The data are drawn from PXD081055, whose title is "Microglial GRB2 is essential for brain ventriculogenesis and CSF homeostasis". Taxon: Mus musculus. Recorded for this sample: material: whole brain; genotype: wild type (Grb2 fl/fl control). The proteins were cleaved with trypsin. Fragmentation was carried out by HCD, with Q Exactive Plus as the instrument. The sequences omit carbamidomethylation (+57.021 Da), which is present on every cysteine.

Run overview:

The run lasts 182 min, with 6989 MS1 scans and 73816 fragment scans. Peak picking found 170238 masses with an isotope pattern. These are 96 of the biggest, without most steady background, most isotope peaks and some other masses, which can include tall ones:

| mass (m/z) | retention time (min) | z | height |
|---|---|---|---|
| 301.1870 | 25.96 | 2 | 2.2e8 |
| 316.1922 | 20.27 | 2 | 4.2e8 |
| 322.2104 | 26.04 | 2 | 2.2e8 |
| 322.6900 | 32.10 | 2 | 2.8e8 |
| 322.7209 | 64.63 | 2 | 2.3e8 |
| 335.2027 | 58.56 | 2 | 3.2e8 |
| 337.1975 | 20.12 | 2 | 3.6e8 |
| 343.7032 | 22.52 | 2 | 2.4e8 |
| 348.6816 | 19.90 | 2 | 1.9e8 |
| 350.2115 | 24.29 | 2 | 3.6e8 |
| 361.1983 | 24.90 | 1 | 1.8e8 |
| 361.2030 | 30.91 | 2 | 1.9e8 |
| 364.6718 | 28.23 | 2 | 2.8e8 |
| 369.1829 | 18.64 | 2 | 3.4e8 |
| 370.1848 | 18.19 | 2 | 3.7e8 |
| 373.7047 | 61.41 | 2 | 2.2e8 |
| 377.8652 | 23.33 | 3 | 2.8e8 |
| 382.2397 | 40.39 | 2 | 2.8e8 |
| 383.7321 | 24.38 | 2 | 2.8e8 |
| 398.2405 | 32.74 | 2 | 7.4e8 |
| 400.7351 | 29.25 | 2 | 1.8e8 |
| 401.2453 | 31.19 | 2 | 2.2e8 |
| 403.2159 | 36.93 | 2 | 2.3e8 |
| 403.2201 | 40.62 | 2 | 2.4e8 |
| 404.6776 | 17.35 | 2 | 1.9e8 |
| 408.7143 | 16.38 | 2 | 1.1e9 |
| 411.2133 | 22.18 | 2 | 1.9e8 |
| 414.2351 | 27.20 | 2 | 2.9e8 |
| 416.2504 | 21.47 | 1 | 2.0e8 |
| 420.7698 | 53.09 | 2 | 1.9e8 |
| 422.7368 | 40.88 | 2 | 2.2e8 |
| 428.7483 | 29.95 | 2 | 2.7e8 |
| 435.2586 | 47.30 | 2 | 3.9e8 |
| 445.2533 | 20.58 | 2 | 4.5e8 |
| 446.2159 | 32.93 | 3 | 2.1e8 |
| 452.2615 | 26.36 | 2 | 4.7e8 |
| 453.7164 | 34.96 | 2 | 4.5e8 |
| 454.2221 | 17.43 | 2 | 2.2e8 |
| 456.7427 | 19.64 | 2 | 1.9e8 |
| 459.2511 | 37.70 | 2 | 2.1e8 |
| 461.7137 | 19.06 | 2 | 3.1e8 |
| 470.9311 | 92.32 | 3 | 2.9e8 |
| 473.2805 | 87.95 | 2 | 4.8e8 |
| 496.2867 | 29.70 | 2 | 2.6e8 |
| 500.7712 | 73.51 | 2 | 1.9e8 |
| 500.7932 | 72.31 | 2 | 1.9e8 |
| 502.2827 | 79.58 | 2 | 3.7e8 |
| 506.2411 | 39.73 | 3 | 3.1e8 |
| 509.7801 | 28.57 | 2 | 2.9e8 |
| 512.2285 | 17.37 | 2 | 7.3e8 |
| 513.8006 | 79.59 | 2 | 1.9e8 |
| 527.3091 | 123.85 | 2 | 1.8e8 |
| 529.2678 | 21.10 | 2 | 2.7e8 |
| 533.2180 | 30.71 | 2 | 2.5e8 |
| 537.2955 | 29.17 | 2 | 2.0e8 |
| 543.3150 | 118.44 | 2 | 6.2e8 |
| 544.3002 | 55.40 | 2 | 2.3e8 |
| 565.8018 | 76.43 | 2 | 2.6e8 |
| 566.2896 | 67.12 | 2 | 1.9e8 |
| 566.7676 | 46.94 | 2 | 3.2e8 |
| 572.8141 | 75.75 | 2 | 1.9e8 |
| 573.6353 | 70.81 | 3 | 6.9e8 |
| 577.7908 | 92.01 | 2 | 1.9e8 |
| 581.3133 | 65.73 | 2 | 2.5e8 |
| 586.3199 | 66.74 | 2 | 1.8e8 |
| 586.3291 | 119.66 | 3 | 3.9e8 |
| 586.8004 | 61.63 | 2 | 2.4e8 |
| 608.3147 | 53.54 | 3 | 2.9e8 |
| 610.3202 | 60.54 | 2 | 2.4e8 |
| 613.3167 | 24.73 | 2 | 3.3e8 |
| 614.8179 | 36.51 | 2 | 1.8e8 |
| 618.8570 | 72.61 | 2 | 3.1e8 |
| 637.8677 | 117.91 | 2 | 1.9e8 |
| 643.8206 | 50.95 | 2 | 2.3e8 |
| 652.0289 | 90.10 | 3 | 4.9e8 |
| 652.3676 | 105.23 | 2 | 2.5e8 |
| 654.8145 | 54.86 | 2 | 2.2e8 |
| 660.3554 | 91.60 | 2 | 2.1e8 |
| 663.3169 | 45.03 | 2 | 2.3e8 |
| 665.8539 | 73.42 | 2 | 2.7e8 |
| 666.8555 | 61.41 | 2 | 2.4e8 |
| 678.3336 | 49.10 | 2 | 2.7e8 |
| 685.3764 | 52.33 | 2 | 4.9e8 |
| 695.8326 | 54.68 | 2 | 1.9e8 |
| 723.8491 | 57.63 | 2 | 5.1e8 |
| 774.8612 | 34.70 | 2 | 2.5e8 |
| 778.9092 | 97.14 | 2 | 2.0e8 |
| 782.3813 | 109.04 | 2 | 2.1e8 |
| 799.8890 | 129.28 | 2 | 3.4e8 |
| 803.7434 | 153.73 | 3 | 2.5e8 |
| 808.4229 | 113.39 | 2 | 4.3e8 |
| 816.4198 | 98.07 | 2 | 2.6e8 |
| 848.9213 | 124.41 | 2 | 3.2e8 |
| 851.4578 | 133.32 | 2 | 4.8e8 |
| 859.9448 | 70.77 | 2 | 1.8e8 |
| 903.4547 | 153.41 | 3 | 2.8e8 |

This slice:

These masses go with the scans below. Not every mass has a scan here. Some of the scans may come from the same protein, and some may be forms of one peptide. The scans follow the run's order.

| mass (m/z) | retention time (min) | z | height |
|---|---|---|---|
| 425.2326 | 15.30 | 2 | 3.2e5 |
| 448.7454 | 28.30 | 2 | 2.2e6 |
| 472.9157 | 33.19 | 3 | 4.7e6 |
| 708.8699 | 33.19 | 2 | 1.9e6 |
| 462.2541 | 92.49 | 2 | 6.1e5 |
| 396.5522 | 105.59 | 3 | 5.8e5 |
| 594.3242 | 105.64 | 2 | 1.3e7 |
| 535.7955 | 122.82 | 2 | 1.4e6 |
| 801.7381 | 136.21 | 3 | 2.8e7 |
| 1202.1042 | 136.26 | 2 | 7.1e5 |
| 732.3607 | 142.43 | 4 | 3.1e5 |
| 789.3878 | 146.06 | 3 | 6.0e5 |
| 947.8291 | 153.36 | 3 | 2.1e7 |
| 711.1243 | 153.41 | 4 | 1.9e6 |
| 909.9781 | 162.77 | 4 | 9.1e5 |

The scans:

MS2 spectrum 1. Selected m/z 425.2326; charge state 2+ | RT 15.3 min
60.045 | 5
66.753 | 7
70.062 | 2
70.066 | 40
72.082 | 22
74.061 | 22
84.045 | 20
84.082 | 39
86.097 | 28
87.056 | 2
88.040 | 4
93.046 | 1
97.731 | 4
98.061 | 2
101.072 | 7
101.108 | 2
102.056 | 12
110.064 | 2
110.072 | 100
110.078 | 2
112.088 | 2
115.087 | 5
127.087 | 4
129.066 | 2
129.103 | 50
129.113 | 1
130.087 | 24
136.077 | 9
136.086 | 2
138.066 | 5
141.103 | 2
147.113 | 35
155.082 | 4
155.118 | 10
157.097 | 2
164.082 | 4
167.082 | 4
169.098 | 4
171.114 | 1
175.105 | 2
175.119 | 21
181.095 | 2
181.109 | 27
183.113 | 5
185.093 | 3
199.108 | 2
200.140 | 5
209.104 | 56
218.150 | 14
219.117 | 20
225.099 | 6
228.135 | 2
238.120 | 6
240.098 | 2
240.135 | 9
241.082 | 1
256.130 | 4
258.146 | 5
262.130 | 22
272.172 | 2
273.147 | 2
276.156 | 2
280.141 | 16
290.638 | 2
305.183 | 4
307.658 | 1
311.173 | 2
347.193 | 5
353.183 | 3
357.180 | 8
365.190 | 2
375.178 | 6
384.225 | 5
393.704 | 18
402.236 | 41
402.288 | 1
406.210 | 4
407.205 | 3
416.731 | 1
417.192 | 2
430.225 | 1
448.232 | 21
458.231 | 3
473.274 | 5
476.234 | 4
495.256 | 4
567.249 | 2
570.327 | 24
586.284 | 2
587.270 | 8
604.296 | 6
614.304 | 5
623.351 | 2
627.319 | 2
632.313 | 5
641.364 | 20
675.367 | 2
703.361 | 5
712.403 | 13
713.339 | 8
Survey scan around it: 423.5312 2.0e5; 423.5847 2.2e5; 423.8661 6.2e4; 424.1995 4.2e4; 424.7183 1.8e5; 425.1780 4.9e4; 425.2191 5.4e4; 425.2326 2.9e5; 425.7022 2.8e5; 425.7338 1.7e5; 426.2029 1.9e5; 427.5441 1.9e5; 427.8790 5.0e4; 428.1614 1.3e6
Proposed peptide: HAAPAPSAK - 0.99
Peak assignments: 60.045: S immonium, 70.066: P immonium, 84.082: K-NH3 immonium, 101.108: K immonium, 110.072: H immonium, 129.103: y1-H2O, 130.087: y1-NH3, 141.103: AP-CO internal, 147.113: y1, 157.097: PS-CO internal, 167.082: PS-H2O internal, 169.098: AP internal, 181.109: a2, 185.093: PS internal, 200.140: y2-H2O, 209.104: b2, 218.150: y2, 228.135: y5-H2O++, 238.120: APS-H2O internal, 240.135: AAP internal, 256.130: APS internal, 262.130: b3-H2O, 273.147: b6++, 280.141: b3, 305.183: y3, 307.658: b7-H2O++, 311.173: AAPA internal, 353.183: PAPS internal, 384.225: y4-H2O, 402.236: y4, 430.225: b5-H2O, 448.232: b5, 473.274: y5, 570.327: y6, 614.304: b7-H2O, 623.351: y7-H2O, 632.313: b7, 641.364: y7, 703.361: b8, 712.403: y8

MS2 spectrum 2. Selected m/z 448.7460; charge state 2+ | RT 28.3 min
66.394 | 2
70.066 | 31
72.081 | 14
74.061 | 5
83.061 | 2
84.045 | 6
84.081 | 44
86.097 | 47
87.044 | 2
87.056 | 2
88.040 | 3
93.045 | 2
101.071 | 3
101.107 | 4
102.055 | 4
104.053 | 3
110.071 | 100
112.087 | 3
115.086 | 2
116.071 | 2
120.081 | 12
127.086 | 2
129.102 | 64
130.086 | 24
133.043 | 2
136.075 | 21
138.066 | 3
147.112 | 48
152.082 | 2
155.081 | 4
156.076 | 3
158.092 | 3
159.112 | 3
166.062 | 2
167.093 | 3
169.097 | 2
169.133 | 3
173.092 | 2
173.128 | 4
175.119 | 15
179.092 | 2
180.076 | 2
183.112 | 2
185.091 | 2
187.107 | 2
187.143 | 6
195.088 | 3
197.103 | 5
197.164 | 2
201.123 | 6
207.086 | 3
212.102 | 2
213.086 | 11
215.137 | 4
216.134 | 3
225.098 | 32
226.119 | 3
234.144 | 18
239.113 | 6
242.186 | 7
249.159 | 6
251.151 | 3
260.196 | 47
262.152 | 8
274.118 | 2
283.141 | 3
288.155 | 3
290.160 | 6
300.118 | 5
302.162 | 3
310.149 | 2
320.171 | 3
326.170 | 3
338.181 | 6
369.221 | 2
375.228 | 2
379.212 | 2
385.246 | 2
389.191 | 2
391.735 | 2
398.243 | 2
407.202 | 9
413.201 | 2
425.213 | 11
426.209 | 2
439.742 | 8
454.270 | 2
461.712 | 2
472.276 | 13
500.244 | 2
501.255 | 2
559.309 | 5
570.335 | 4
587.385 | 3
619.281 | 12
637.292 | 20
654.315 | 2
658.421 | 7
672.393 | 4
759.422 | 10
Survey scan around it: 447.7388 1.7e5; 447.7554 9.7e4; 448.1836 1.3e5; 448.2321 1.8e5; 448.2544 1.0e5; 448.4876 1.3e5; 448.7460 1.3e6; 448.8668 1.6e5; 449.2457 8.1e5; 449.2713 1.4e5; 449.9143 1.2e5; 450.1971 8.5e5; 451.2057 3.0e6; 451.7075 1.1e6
Proposed peptide: HSLSPDLK - 0.99
Peak assignments: 70.066: P immonium, 84.081: K-NH3 immonium, 86.097: L/I immonium, 88.040: D immonium, 101.107: K immonium, 110.071: H immonium, 129.102: y1-H2O, 130.086: y1-NH3, 147.112: y1, 173.128: SL-CO internal, 183.112: SL-H2O internal, 185.091: SP internal, 197.103: a2, 201.123: SL internal, 207.086: b2-H2O, 213.086: PD internal, 225.098: b2, 242.186: y2-H2O, 260.196: y2, 288.155: SLS internal, 300.118: SPD internal, 320.171: b3-H2O, 326.170: PDL internal, 338.181: b3, 407.202: b4-H2O, 413.201: LSPD internal, 425.213: b4, 439.742: precursor-H2O++, 454.270: y4-H2O, 472.276: y4, 559.309: y5, 619.281: b6-H2O, 637.292: b6, 672.393: y6, 759.422: y7

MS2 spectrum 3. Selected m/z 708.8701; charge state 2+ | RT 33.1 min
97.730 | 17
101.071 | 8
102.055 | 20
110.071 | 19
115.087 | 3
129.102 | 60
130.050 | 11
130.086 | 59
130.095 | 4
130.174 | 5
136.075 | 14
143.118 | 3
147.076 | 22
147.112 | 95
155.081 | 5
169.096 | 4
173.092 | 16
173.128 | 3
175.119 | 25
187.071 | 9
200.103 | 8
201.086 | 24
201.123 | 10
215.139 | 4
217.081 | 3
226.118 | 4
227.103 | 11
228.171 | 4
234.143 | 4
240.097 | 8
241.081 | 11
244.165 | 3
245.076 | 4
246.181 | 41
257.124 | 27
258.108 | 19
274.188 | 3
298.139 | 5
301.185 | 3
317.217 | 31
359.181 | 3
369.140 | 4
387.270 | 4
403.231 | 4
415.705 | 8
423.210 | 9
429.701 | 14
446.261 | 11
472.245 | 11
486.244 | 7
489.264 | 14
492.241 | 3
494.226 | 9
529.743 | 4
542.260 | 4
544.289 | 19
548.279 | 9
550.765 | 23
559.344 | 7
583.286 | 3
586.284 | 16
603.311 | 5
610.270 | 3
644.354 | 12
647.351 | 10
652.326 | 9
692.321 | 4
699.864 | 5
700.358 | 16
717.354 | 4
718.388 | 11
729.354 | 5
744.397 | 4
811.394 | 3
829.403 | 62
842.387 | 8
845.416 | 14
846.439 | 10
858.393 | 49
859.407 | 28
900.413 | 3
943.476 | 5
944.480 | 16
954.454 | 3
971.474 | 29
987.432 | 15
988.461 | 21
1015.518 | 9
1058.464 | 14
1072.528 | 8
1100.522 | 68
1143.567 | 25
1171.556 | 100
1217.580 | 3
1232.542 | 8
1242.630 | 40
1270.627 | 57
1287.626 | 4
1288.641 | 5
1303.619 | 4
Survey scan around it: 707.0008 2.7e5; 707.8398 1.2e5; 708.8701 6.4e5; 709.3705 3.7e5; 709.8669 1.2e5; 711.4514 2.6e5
Proposed peptide: ISENREEIEAVK - 0.99
Peak assignments: 102.055: E immonium, 129.102: y1-H2O, 130.086: y1-NH3, 147.112: y1, 173.092: EA-CO internal, 173.128: a2, 201.086: EA internal, 201.123: b2, 217.081: SE internal, 228.171: y2-H2O, 246.181: y2, 317.217: y3, 429.701: b7++, 446.261: y4, 486.244: b8++, 544.289: y9++, 550.765: b9++, 559.344: y5, 583.286: b5-NH3, 586.284: b10++, 652.326: y11++, 699.864: precursor-H2O++, 700.358: precursor-NH3++, 729.354: b6, 858.393: b7, 943.476: a8, 954.454: b8-NH3, 971.474: b8, 1072.528: a9, 1100.522: b9, 1143.567: a10, 1171.556: b10, 1242.630: a11, 1270.627: b11

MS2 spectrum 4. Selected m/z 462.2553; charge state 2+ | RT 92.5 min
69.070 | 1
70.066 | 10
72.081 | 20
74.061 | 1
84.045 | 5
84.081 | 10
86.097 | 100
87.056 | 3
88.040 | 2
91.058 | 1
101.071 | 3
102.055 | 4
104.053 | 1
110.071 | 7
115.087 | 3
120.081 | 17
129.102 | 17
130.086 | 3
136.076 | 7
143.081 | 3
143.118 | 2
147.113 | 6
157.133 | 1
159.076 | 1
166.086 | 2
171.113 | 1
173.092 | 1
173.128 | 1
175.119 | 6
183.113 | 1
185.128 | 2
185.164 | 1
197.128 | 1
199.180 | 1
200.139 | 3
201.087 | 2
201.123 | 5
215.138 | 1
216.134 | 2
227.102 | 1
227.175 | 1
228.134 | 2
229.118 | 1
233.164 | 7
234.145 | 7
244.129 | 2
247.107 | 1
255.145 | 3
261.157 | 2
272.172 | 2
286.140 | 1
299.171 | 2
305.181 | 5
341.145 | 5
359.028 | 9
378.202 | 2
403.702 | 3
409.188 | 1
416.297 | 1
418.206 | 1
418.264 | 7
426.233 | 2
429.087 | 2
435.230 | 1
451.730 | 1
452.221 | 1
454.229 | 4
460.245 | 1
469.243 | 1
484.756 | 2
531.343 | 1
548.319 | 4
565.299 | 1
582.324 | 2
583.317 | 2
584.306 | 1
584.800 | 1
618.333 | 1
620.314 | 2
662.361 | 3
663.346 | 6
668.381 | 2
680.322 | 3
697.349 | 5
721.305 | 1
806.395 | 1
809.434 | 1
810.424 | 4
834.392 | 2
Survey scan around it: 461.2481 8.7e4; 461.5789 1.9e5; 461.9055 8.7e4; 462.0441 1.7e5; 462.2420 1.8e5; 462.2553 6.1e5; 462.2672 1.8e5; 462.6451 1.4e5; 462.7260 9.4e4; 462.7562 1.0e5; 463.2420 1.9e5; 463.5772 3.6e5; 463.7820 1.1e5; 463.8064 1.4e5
Proposed peptide: IFN[+0.9840]LYPR - 0.85
Peak assignments: 70.066: P immonium, 86.097: L/I immonium, 120.081: F immonium, 136.076: Y immonium, 175.119: y1, 201.123: N[+0.9840]L-CO internal, 229.118: N[+0.9840]L internal, 233.164: a2, 255.145: y2-NH3, 261.157: b2, 272.172: y2, 418.206: y3-NH3, 548.319: y4, 663.346: y5

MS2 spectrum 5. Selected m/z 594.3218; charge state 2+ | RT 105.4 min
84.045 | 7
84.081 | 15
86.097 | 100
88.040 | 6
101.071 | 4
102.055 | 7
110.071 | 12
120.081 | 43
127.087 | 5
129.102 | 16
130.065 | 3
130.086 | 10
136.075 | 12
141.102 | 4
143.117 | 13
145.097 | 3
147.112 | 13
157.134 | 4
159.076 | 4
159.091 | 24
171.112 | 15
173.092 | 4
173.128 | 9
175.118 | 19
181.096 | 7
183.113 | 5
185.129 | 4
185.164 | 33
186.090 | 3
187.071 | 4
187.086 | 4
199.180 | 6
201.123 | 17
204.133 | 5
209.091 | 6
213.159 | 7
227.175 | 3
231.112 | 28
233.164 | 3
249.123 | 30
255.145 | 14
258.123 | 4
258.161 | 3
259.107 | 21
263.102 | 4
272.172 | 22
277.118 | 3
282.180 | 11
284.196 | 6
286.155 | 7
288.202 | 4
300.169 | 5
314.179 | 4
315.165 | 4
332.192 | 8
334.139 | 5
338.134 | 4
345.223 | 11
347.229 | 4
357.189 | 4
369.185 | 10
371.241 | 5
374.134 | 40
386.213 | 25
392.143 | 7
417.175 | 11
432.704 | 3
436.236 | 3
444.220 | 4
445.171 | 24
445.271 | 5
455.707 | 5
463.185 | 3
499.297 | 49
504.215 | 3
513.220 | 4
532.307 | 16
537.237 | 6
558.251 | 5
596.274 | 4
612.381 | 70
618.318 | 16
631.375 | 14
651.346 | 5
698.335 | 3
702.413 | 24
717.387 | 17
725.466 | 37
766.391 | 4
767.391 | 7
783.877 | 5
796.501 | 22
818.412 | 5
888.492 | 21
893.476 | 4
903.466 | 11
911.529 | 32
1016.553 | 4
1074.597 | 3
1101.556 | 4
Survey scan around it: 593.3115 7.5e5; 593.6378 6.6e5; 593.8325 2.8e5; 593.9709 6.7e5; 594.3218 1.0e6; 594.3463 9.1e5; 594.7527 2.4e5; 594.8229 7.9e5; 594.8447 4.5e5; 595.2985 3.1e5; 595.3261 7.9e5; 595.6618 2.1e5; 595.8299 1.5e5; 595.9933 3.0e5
Proposed peptide: EFDALLINPR - 0.99
Peak assignments: 84.045: E-H2O immonium, 86.097: L/I immonium, 88.040: D immonium, 102.055: a1, 120.081: F immonium, 157.134: AL-CO internal, 159.076: DA-CO internal, 175.118: y1, 185.129: AL internal, 187.071: DA internal, 199.180: LL-CO internal, 227.175: LL internal, 249.123: a2, 255.145: y2-NH3, 259.107: b2-H2O, 263.102: FD internal, 272.172: y2, 277.118: b2, 334.139: FDA internal, 369.185: y3-NH3, 374.134: b3-H2O, 386.213: y3, 392.143: b3, 445.171: b4-H2O, 463.185: b4, 499.297: y4, 558.251: b5-H2O, 612.381: y5, 725.466: y6, 796.501: y7, 911.529: y8

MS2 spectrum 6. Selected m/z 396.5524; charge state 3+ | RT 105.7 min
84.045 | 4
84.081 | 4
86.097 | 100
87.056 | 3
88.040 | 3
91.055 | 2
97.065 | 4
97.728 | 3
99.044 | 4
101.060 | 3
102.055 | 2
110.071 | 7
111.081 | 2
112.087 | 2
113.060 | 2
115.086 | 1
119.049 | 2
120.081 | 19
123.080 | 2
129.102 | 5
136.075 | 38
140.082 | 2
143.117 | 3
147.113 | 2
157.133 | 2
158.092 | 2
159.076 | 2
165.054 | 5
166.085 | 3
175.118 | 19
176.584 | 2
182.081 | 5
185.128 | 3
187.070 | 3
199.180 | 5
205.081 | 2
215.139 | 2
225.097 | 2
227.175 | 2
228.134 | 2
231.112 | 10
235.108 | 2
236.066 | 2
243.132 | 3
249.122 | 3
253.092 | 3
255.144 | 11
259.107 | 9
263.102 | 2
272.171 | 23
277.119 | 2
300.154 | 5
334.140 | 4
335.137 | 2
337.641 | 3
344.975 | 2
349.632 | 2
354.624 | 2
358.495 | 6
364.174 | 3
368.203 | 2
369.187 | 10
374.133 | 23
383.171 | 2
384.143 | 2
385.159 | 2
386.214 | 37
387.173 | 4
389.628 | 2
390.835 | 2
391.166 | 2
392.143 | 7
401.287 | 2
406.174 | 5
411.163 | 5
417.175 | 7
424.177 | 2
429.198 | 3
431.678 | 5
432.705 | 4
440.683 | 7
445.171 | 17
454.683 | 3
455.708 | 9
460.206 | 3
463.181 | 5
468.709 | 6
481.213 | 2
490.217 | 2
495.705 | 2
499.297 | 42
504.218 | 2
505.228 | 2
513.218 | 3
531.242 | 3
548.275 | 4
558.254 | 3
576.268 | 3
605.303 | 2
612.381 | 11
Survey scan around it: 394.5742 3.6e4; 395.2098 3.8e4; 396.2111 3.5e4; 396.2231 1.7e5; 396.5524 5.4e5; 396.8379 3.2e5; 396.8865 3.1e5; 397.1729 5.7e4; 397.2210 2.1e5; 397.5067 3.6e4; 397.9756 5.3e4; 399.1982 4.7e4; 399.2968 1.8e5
The same neutral mass as scan 5, at another charge and at about the same time. Recurring here: scan 5's b2, b3, b4, y1, y2, y3, y4 and y5.
Proposed peptide: EFDALLINPR - 0.99
Peak assignments: 84.045: E-H2O immonium, 86.097: L/I immonium, 87.056: N immonium, 88.040: D immonium, 102.055: a1, 112.087: R-NH3 immonium, 120.081: F immonium, 157.133: AL-CO internal, 158.092: y1-NH3, 159.076: DA-CO internal, 175.118: y1, 185.128: AL internal, 187.070: DA internal, 199.180: LL-CO internal, 227.175: LL internal, 228.134: IN internal, 235.108: FD-CO internal, 249.122: a2, 255.144: y2-NH3, 259.107: b2-H2O, 263.102: FD internal, 272.171: y2, 277.119: b2, 300.154: DAL internal, 334.140: FDA internal, 368.203: y3-H2O, 369.187: y3-NH3, 374.133: b3-H2O, 386.214: y3, 392.143: b3, 445.171: b4-H2O, 463.181: b4, 499.297: y4, 558.254: b5-H2O, 576.268: b5, 612.381: y5

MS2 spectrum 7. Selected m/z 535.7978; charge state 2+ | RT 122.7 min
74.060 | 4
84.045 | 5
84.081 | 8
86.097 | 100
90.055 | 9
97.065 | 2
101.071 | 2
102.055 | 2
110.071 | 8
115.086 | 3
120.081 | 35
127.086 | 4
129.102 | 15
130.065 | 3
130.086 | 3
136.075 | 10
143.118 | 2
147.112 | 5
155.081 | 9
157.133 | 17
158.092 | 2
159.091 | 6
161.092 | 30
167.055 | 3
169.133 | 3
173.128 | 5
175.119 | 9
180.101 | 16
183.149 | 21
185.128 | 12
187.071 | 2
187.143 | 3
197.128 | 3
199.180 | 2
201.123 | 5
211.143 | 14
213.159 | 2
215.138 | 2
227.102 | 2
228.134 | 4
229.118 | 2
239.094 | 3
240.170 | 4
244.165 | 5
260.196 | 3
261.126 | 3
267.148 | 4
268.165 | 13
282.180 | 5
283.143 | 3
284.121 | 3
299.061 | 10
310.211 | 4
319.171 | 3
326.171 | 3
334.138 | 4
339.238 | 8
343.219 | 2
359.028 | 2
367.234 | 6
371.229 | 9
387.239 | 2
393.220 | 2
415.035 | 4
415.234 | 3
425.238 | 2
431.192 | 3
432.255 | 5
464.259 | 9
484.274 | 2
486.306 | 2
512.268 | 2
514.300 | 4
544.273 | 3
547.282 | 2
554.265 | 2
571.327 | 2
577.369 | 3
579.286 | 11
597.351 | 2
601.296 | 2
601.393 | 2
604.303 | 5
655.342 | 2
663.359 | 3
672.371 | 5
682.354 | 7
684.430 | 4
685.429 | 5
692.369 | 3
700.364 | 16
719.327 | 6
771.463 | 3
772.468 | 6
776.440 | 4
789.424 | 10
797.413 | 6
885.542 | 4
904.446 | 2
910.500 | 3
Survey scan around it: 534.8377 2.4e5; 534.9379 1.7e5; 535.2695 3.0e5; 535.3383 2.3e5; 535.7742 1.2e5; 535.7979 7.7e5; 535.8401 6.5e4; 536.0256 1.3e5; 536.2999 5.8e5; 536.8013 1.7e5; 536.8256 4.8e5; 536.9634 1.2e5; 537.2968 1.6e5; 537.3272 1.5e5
Proposed peptide: GPLVFGEPIAA - 0.99
Peak assignments: 84.045: E-H2O immonium, 86.097: L/I immonium, 90.055: y1, 102.055: E immonium, 120.081: F immonium, 127.086: a2, 155.081: b2, 161.092: y2, 240.170: a3, 268.165: b3, 282.180: PIA internal, 284.121: GEP internal, 310.211: PLV internal, 334.138: FGE internal, 339.238: a4, 367.234: b4, 371.229: y4, 431.192: FGEP internal, 486.306: a5, 514.300: b5, 571.327: b6, 672.371: a7, 682.354: b7-H2O, 700.364: b7, 797.413: b8, 910.500: b9

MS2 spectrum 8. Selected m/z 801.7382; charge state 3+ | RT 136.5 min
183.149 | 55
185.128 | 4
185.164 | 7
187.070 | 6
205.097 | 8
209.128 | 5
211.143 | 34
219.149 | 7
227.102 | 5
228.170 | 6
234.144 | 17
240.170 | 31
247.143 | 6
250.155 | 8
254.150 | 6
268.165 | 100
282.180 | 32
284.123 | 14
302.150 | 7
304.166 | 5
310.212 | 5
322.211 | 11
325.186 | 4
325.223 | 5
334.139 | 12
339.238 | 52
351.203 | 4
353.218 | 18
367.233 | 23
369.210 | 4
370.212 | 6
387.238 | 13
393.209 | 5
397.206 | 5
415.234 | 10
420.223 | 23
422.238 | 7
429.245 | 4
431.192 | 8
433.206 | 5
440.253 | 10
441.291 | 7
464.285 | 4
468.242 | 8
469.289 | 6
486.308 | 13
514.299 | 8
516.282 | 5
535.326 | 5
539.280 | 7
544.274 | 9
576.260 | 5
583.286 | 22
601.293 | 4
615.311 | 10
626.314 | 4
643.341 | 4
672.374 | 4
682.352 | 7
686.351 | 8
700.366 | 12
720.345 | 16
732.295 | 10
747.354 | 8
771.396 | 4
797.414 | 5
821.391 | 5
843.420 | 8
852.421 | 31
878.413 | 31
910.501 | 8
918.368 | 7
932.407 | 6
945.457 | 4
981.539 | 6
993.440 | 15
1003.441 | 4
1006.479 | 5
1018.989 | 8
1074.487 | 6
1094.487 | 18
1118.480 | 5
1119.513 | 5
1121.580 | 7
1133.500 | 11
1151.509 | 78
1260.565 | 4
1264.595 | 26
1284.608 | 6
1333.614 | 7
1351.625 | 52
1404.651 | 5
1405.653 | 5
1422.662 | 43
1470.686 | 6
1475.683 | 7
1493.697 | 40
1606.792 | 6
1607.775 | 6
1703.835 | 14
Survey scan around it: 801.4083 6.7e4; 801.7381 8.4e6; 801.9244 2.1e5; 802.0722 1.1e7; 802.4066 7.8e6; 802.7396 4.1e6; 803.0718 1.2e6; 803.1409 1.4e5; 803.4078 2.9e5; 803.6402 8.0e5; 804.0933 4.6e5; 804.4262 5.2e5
Against scan 7, this peptide measures about 1332.61 Da heavier. The peaks in common include that scan's b3, b4, b5, b7, b8 and b9. Shifted by that mass: scan 7's y1 to 1422.662 (y13 here), y2 to 1493.697 (y14 here), y4 to 1703.835 (y16 here).
Proposed peptide: GPLVFGEPIAASLGTDGTHYWSK - 0.99
Peak assignments: 183.149: PL-CO internal, 185.128: IA internal, 187.070: GE internal, 205.097: FG internal, 211.143: PL internal, 219.149: VF-CO internal, 227.102: EP internal, 234.144: y2, 240.170: a3, 247.143: VF internal, 250.155: b3-H2O, 268.165: b3, 282.180: PIA internal, 284.123: GEP internal, 304.166: VFG internal, 310.212: PLV internal, 334.139: FGE internal, 339.238: a4, 353.218: PIAA internal, 367.233: b4, 397.206: GEPI internal, 420.223: y3, 431.192: FGEP internal, 433.206: VFGE internal, 440.253: PIAAS internal, 486.308: a5, 514.299: b5, 576.260: y10++, 583.286: y4, 643.341: PLVFGE internal, 672.374: a7, 682.352: b7-H2O, 700.366: b7, 720.345: y5, 747.354: y14++, 797.414: b8, 821.391: y6, 843.420: y16-H2O++, 852.421: y16++, 878.413: y7, 910.501: b9, 945.457: y18++, 981.539: b10, 993.440: y8, 1018.989: y19++, 1094.487: y9, 1133.500: y10-H2O, 1151.509: y10, 1264.595: y11, 1333.614: y12-H2O, 1351.625: y12, 1404.651: y13-H2O, 1405.653: y13-H2O isotope, 1422.662: y13, 1475.683: y14-H2O, 1493.697: y14, 1606.792: y15, 1703.835: y16

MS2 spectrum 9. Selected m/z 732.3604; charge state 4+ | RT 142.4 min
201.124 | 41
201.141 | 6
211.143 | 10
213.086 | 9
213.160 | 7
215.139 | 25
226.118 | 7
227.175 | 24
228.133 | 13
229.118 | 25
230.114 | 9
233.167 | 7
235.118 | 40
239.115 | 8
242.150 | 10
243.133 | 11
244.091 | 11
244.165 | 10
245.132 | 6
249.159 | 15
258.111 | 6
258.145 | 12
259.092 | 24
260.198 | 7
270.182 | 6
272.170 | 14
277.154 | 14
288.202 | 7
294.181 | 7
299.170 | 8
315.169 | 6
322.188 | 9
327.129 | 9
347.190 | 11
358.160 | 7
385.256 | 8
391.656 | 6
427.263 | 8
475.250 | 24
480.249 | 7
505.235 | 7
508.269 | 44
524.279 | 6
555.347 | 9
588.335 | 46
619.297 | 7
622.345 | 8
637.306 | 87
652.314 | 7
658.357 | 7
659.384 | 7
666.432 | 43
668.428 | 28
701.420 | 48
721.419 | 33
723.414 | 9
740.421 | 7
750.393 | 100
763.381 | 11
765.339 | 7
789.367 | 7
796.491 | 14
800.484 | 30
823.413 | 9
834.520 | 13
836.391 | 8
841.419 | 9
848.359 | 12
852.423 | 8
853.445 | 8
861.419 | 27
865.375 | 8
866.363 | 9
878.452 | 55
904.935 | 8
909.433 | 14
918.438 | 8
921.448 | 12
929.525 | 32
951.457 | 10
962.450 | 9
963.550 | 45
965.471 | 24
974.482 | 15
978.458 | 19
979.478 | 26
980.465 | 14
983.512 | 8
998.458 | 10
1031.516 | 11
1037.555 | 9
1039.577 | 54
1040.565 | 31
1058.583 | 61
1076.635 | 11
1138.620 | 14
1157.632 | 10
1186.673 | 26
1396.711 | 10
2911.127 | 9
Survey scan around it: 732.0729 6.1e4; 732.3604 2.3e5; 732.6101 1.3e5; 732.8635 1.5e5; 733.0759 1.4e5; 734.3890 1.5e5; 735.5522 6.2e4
Proposed peptide: HPNGTQETILLNHTFN[+0.9840]ETQIEWFR - 0.40; or HPNGTQETILLNHTFNETQIEWFR as its M+1 isotope - 0.30; or HPNGTQETILLN[+0.9840]HTFNETQIEWFR - 0.10
Peak assignments (best match): 235.118: b2, 322.188: y2, 508.269: y3, 619.297: y4-H2O, 637.306: y4, 750.393: y5, 848.359: b8-NH3, 852.423: b15++, 861.419: y6-NH3, 865.375: b8, 878.452: y6, 909.433: y14-H2O++, 918.438: y14++, 965.471: b17-H2O++, 974.482: b17++, 978.458: b9, 1031.516: y16++

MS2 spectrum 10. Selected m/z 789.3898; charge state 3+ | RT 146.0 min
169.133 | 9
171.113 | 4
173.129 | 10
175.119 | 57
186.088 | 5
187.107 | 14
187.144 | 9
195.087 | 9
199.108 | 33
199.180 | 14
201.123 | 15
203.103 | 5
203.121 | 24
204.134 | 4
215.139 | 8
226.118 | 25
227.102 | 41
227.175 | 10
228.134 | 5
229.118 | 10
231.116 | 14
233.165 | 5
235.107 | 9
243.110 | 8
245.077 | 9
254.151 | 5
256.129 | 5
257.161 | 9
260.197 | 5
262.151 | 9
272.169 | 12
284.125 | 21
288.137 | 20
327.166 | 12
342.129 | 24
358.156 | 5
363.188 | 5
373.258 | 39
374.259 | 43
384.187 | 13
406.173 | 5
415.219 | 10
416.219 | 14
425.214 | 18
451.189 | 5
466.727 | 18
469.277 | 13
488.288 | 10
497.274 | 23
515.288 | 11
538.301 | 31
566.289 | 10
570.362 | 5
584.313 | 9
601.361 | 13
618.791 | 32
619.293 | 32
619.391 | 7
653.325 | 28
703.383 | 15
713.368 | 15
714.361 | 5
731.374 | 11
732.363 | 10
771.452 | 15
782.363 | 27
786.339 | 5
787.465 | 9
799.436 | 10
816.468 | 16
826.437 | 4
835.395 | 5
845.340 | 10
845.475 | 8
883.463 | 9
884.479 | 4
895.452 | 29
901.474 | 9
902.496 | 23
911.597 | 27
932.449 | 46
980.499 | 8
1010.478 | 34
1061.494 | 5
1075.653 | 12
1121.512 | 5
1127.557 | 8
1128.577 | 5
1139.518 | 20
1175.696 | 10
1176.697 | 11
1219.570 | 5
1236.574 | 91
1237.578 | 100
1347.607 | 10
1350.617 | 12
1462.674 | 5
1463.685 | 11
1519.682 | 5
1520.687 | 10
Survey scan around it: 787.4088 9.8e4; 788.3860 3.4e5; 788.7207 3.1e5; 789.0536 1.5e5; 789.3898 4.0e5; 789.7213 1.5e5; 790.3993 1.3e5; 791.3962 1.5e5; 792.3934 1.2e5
Proposed peptide: NQYALLLIMDEEPGGQMVTDK as its M+1 isotope - 0.80
Peak assignments: 243.110: b2, 363.188: y3, 406.173: b3, 466.727: y9++, 703.383: b6, 799.436: b7-NH3, 816.468: b7, 835.395: y8, 932.449: y9, 980.499: y18++, 1061.494: y10

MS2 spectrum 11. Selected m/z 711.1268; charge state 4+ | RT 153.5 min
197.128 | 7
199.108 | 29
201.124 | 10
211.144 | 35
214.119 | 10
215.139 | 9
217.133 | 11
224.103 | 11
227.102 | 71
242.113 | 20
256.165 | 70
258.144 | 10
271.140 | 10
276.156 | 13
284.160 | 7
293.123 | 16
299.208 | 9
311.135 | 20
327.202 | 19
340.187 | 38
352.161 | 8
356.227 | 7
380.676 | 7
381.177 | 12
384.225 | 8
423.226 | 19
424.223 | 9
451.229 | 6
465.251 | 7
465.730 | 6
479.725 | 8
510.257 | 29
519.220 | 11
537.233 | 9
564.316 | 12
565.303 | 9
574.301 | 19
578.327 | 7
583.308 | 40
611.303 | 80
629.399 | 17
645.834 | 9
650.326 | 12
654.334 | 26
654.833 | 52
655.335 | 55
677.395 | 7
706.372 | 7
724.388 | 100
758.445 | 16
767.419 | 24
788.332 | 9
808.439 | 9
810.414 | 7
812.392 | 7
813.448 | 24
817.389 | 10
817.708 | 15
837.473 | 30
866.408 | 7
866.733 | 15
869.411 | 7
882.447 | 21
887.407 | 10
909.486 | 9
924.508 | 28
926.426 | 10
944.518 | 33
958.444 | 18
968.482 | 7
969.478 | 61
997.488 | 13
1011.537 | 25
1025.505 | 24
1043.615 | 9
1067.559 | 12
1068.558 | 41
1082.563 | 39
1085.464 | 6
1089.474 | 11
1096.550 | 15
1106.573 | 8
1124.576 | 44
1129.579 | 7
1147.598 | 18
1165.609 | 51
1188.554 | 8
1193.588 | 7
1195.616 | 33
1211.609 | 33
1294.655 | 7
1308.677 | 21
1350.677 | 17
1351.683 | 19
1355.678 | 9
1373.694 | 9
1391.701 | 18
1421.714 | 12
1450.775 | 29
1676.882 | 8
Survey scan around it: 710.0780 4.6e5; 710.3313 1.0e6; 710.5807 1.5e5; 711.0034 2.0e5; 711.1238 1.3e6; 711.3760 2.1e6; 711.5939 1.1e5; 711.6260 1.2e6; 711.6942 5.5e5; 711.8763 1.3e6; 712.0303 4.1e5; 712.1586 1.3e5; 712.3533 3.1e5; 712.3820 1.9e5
Proposed peptide: AALAGGTTMIIDHVVPEPGSSLLTSFEK - 0.90
Peak assignments: 224.103: PGS-H2O internal, 242.113: PGS internal, 256.165: b3, 258.144: y2-H2O, 276.156: y2, 299.208: a4, 327.202: b4, 352.161: DHV internal, 356.227: a5, 381.177: PEPG internal, 384.225: b5, 423.226: y3, 451.229: DHVV internal, 510.257: y4, 574.301: y11-H2O++, 583.308: y11++, 611.303: y5, 706.372: y6-H2O, 724.388: y6, 837.473: y7, 924.508: y8, 1011.537: y9, 1068.558: y10, 1147.598: y11-H2O, 1165.609: y11, 1294.655: y12, 1373.694: y13-H2O, 1391.701: y13, 1450.775: b15, 1676.882: b17

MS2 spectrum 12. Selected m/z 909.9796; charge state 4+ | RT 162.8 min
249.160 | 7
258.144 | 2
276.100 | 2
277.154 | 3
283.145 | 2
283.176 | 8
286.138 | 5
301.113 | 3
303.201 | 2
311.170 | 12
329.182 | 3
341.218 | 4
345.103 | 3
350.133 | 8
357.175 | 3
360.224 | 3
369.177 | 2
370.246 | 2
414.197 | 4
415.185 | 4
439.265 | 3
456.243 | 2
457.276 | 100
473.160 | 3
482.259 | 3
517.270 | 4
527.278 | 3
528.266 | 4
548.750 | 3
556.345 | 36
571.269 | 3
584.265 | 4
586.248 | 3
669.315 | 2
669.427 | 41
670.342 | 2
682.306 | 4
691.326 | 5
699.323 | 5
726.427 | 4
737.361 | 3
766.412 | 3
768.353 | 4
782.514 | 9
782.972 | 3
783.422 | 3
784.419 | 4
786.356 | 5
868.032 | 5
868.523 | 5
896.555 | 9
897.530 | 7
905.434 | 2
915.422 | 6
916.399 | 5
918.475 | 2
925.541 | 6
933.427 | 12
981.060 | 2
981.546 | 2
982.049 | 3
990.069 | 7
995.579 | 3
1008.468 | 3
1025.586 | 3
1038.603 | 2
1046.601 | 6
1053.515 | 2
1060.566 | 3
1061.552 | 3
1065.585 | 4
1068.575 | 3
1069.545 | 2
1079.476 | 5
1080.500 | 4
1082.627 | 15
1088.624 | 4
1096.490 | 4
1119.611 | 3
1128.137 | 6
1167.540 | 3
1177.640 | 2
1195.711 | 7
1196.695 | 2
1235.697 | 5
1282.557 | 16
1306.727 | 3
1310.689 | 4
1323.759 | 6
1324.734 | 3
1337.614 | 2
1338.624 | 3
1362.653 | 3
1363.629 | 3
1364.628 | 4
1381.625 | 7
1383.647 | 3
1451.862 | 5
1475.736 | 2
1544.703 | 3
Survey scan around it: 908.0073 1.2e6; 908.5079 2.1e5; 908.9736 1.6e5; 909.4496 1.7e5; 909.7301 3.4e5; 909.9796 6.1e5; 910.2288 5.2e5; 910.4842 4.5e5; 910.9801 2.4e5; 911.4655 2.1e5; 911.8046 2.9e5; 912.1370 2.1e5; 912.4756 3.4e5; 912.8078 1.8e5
Proposed peptide: IINDDQSFYADVYLEDGLIKQIGENLIVPGGVK as its M+1 isotope - 0.99
Peak assignments: 249.160: YL-CO internal, 277.154: YL internal, 286.138: ADV internal, 301.113: GEN internal, 303.201: y3, 311.170: VPGG internal, 341.218: b3, 345.103: NDD internal, 350.133: YAD internal, 357.175: ENL internal, 360.224: y4, 370.246: IKQ internal, 414.197: IGEN internal, 415.185: LEDG internal, 456.243: b4, 457.276: y5, 473.160: NDDQ internal, 556.345: y6, 571.269: b5, 669.427: y7, 682.306: b6-NH3, 699.323: b6, 726.427: y14++, 768.353: b7-H2O, 782.514: y8, 782.972: y15++, 786.356: b7, 868.032: y17++, 896.555: y9, 905.434: a8, 915.422: b8-H2O, 916.399: b8-NH3, 925.541: y18++, 933.427: b8, 981.060: y19-H2O++, 981.546: y19-NH3++, 982.049: y19-NH3++ isotope, 990.069: y19++, 1025.586: y10, 1046.601: y20++, 1065.585: y11-NH3, 1079.476: b9-NH3, 1082.627: y11, 1096.490: b9, 1119.611: y21-NH3++, 1128.137: y21++, 1167.540: b10, 1195.711: y12, 1282.557: b11, 1306.727: y13-NH3, 1323.759: y13, 1363.629: b12-H2O, 1364.628: b12-H2O isotope, 1381.625: b12, 1451.862: y14, 1475.736: b26-NH3++, 1544.703: b13

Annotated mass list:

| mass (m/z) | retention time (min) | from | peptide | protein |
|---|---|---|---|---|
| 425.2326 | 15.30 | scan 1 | HAAPAPSAK | Crmp1 |
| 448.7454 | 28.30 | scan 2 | HSLSPDLK | Dpp10 |
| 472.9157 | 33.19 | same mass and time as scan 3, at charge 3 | ISENREEIEAVK | Gda |
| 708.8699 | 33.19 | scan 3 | ISENREEIEAVK | Gda |
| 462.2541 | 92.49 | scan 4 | IFN[+0.9840]LYPR | Crmp1 (or a close relative) |
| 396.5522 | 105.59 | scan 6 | EFDALLINPR | Gda |
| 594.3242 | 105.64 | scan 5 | EFDALLINPR | Gda |
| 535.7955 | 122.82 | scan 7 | GPLVFGEPIAA | Crmp1 |
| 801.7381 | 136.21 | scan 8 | GPLVFGEPIAASLGTDGTHYWSK | Crmp1 |
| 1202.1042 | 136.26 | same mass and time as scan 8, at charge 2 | GPLVFGEPIAASLGTDGTHYWSK | Crmp1 |
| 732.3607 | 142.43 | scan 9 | HPNGTQETILLNHTFN[+0.9840]ETQIEWFR (only a guess) | Aco2, if the peptide is right |
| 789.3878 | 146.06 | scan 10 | NQYALLLIMDEEPGGQMVTDK as its M+1 isotope (uncertain) | Dpp10, if the peptide is right |
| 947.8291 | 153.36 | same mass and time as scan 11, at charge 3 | AALAGGTTMIIDHVVPEPGSSLLTSFEK | Crmp1 |
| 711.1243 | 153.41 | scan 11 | AALAGGTTMIIDHVVPEPGSSLLTSFEK | Crmp1 |
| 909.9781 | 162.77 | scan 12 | IINDDQSFYADVYLEDGLIKQIGENLIVPGGVK as its M+1 isotope | Crmp1 |

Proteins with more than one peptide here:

- Scans 1, 4, 7, 8, 11 and 12: 6 peptides of Dihydropyrimidinase-related protein 1 (Crmp1, P97427). These scans cover residues 24-56, 95-122, 271-293, 391-397 and 512-520 of its 572 residues. 1 of the peptides could also come from a close relative.
- Scans 3, 5 and 6: 2 peptides of Guanine deaminase (Gda, Q9R111). These scans cover residues 241-252 and 394-403 of its 454 residues.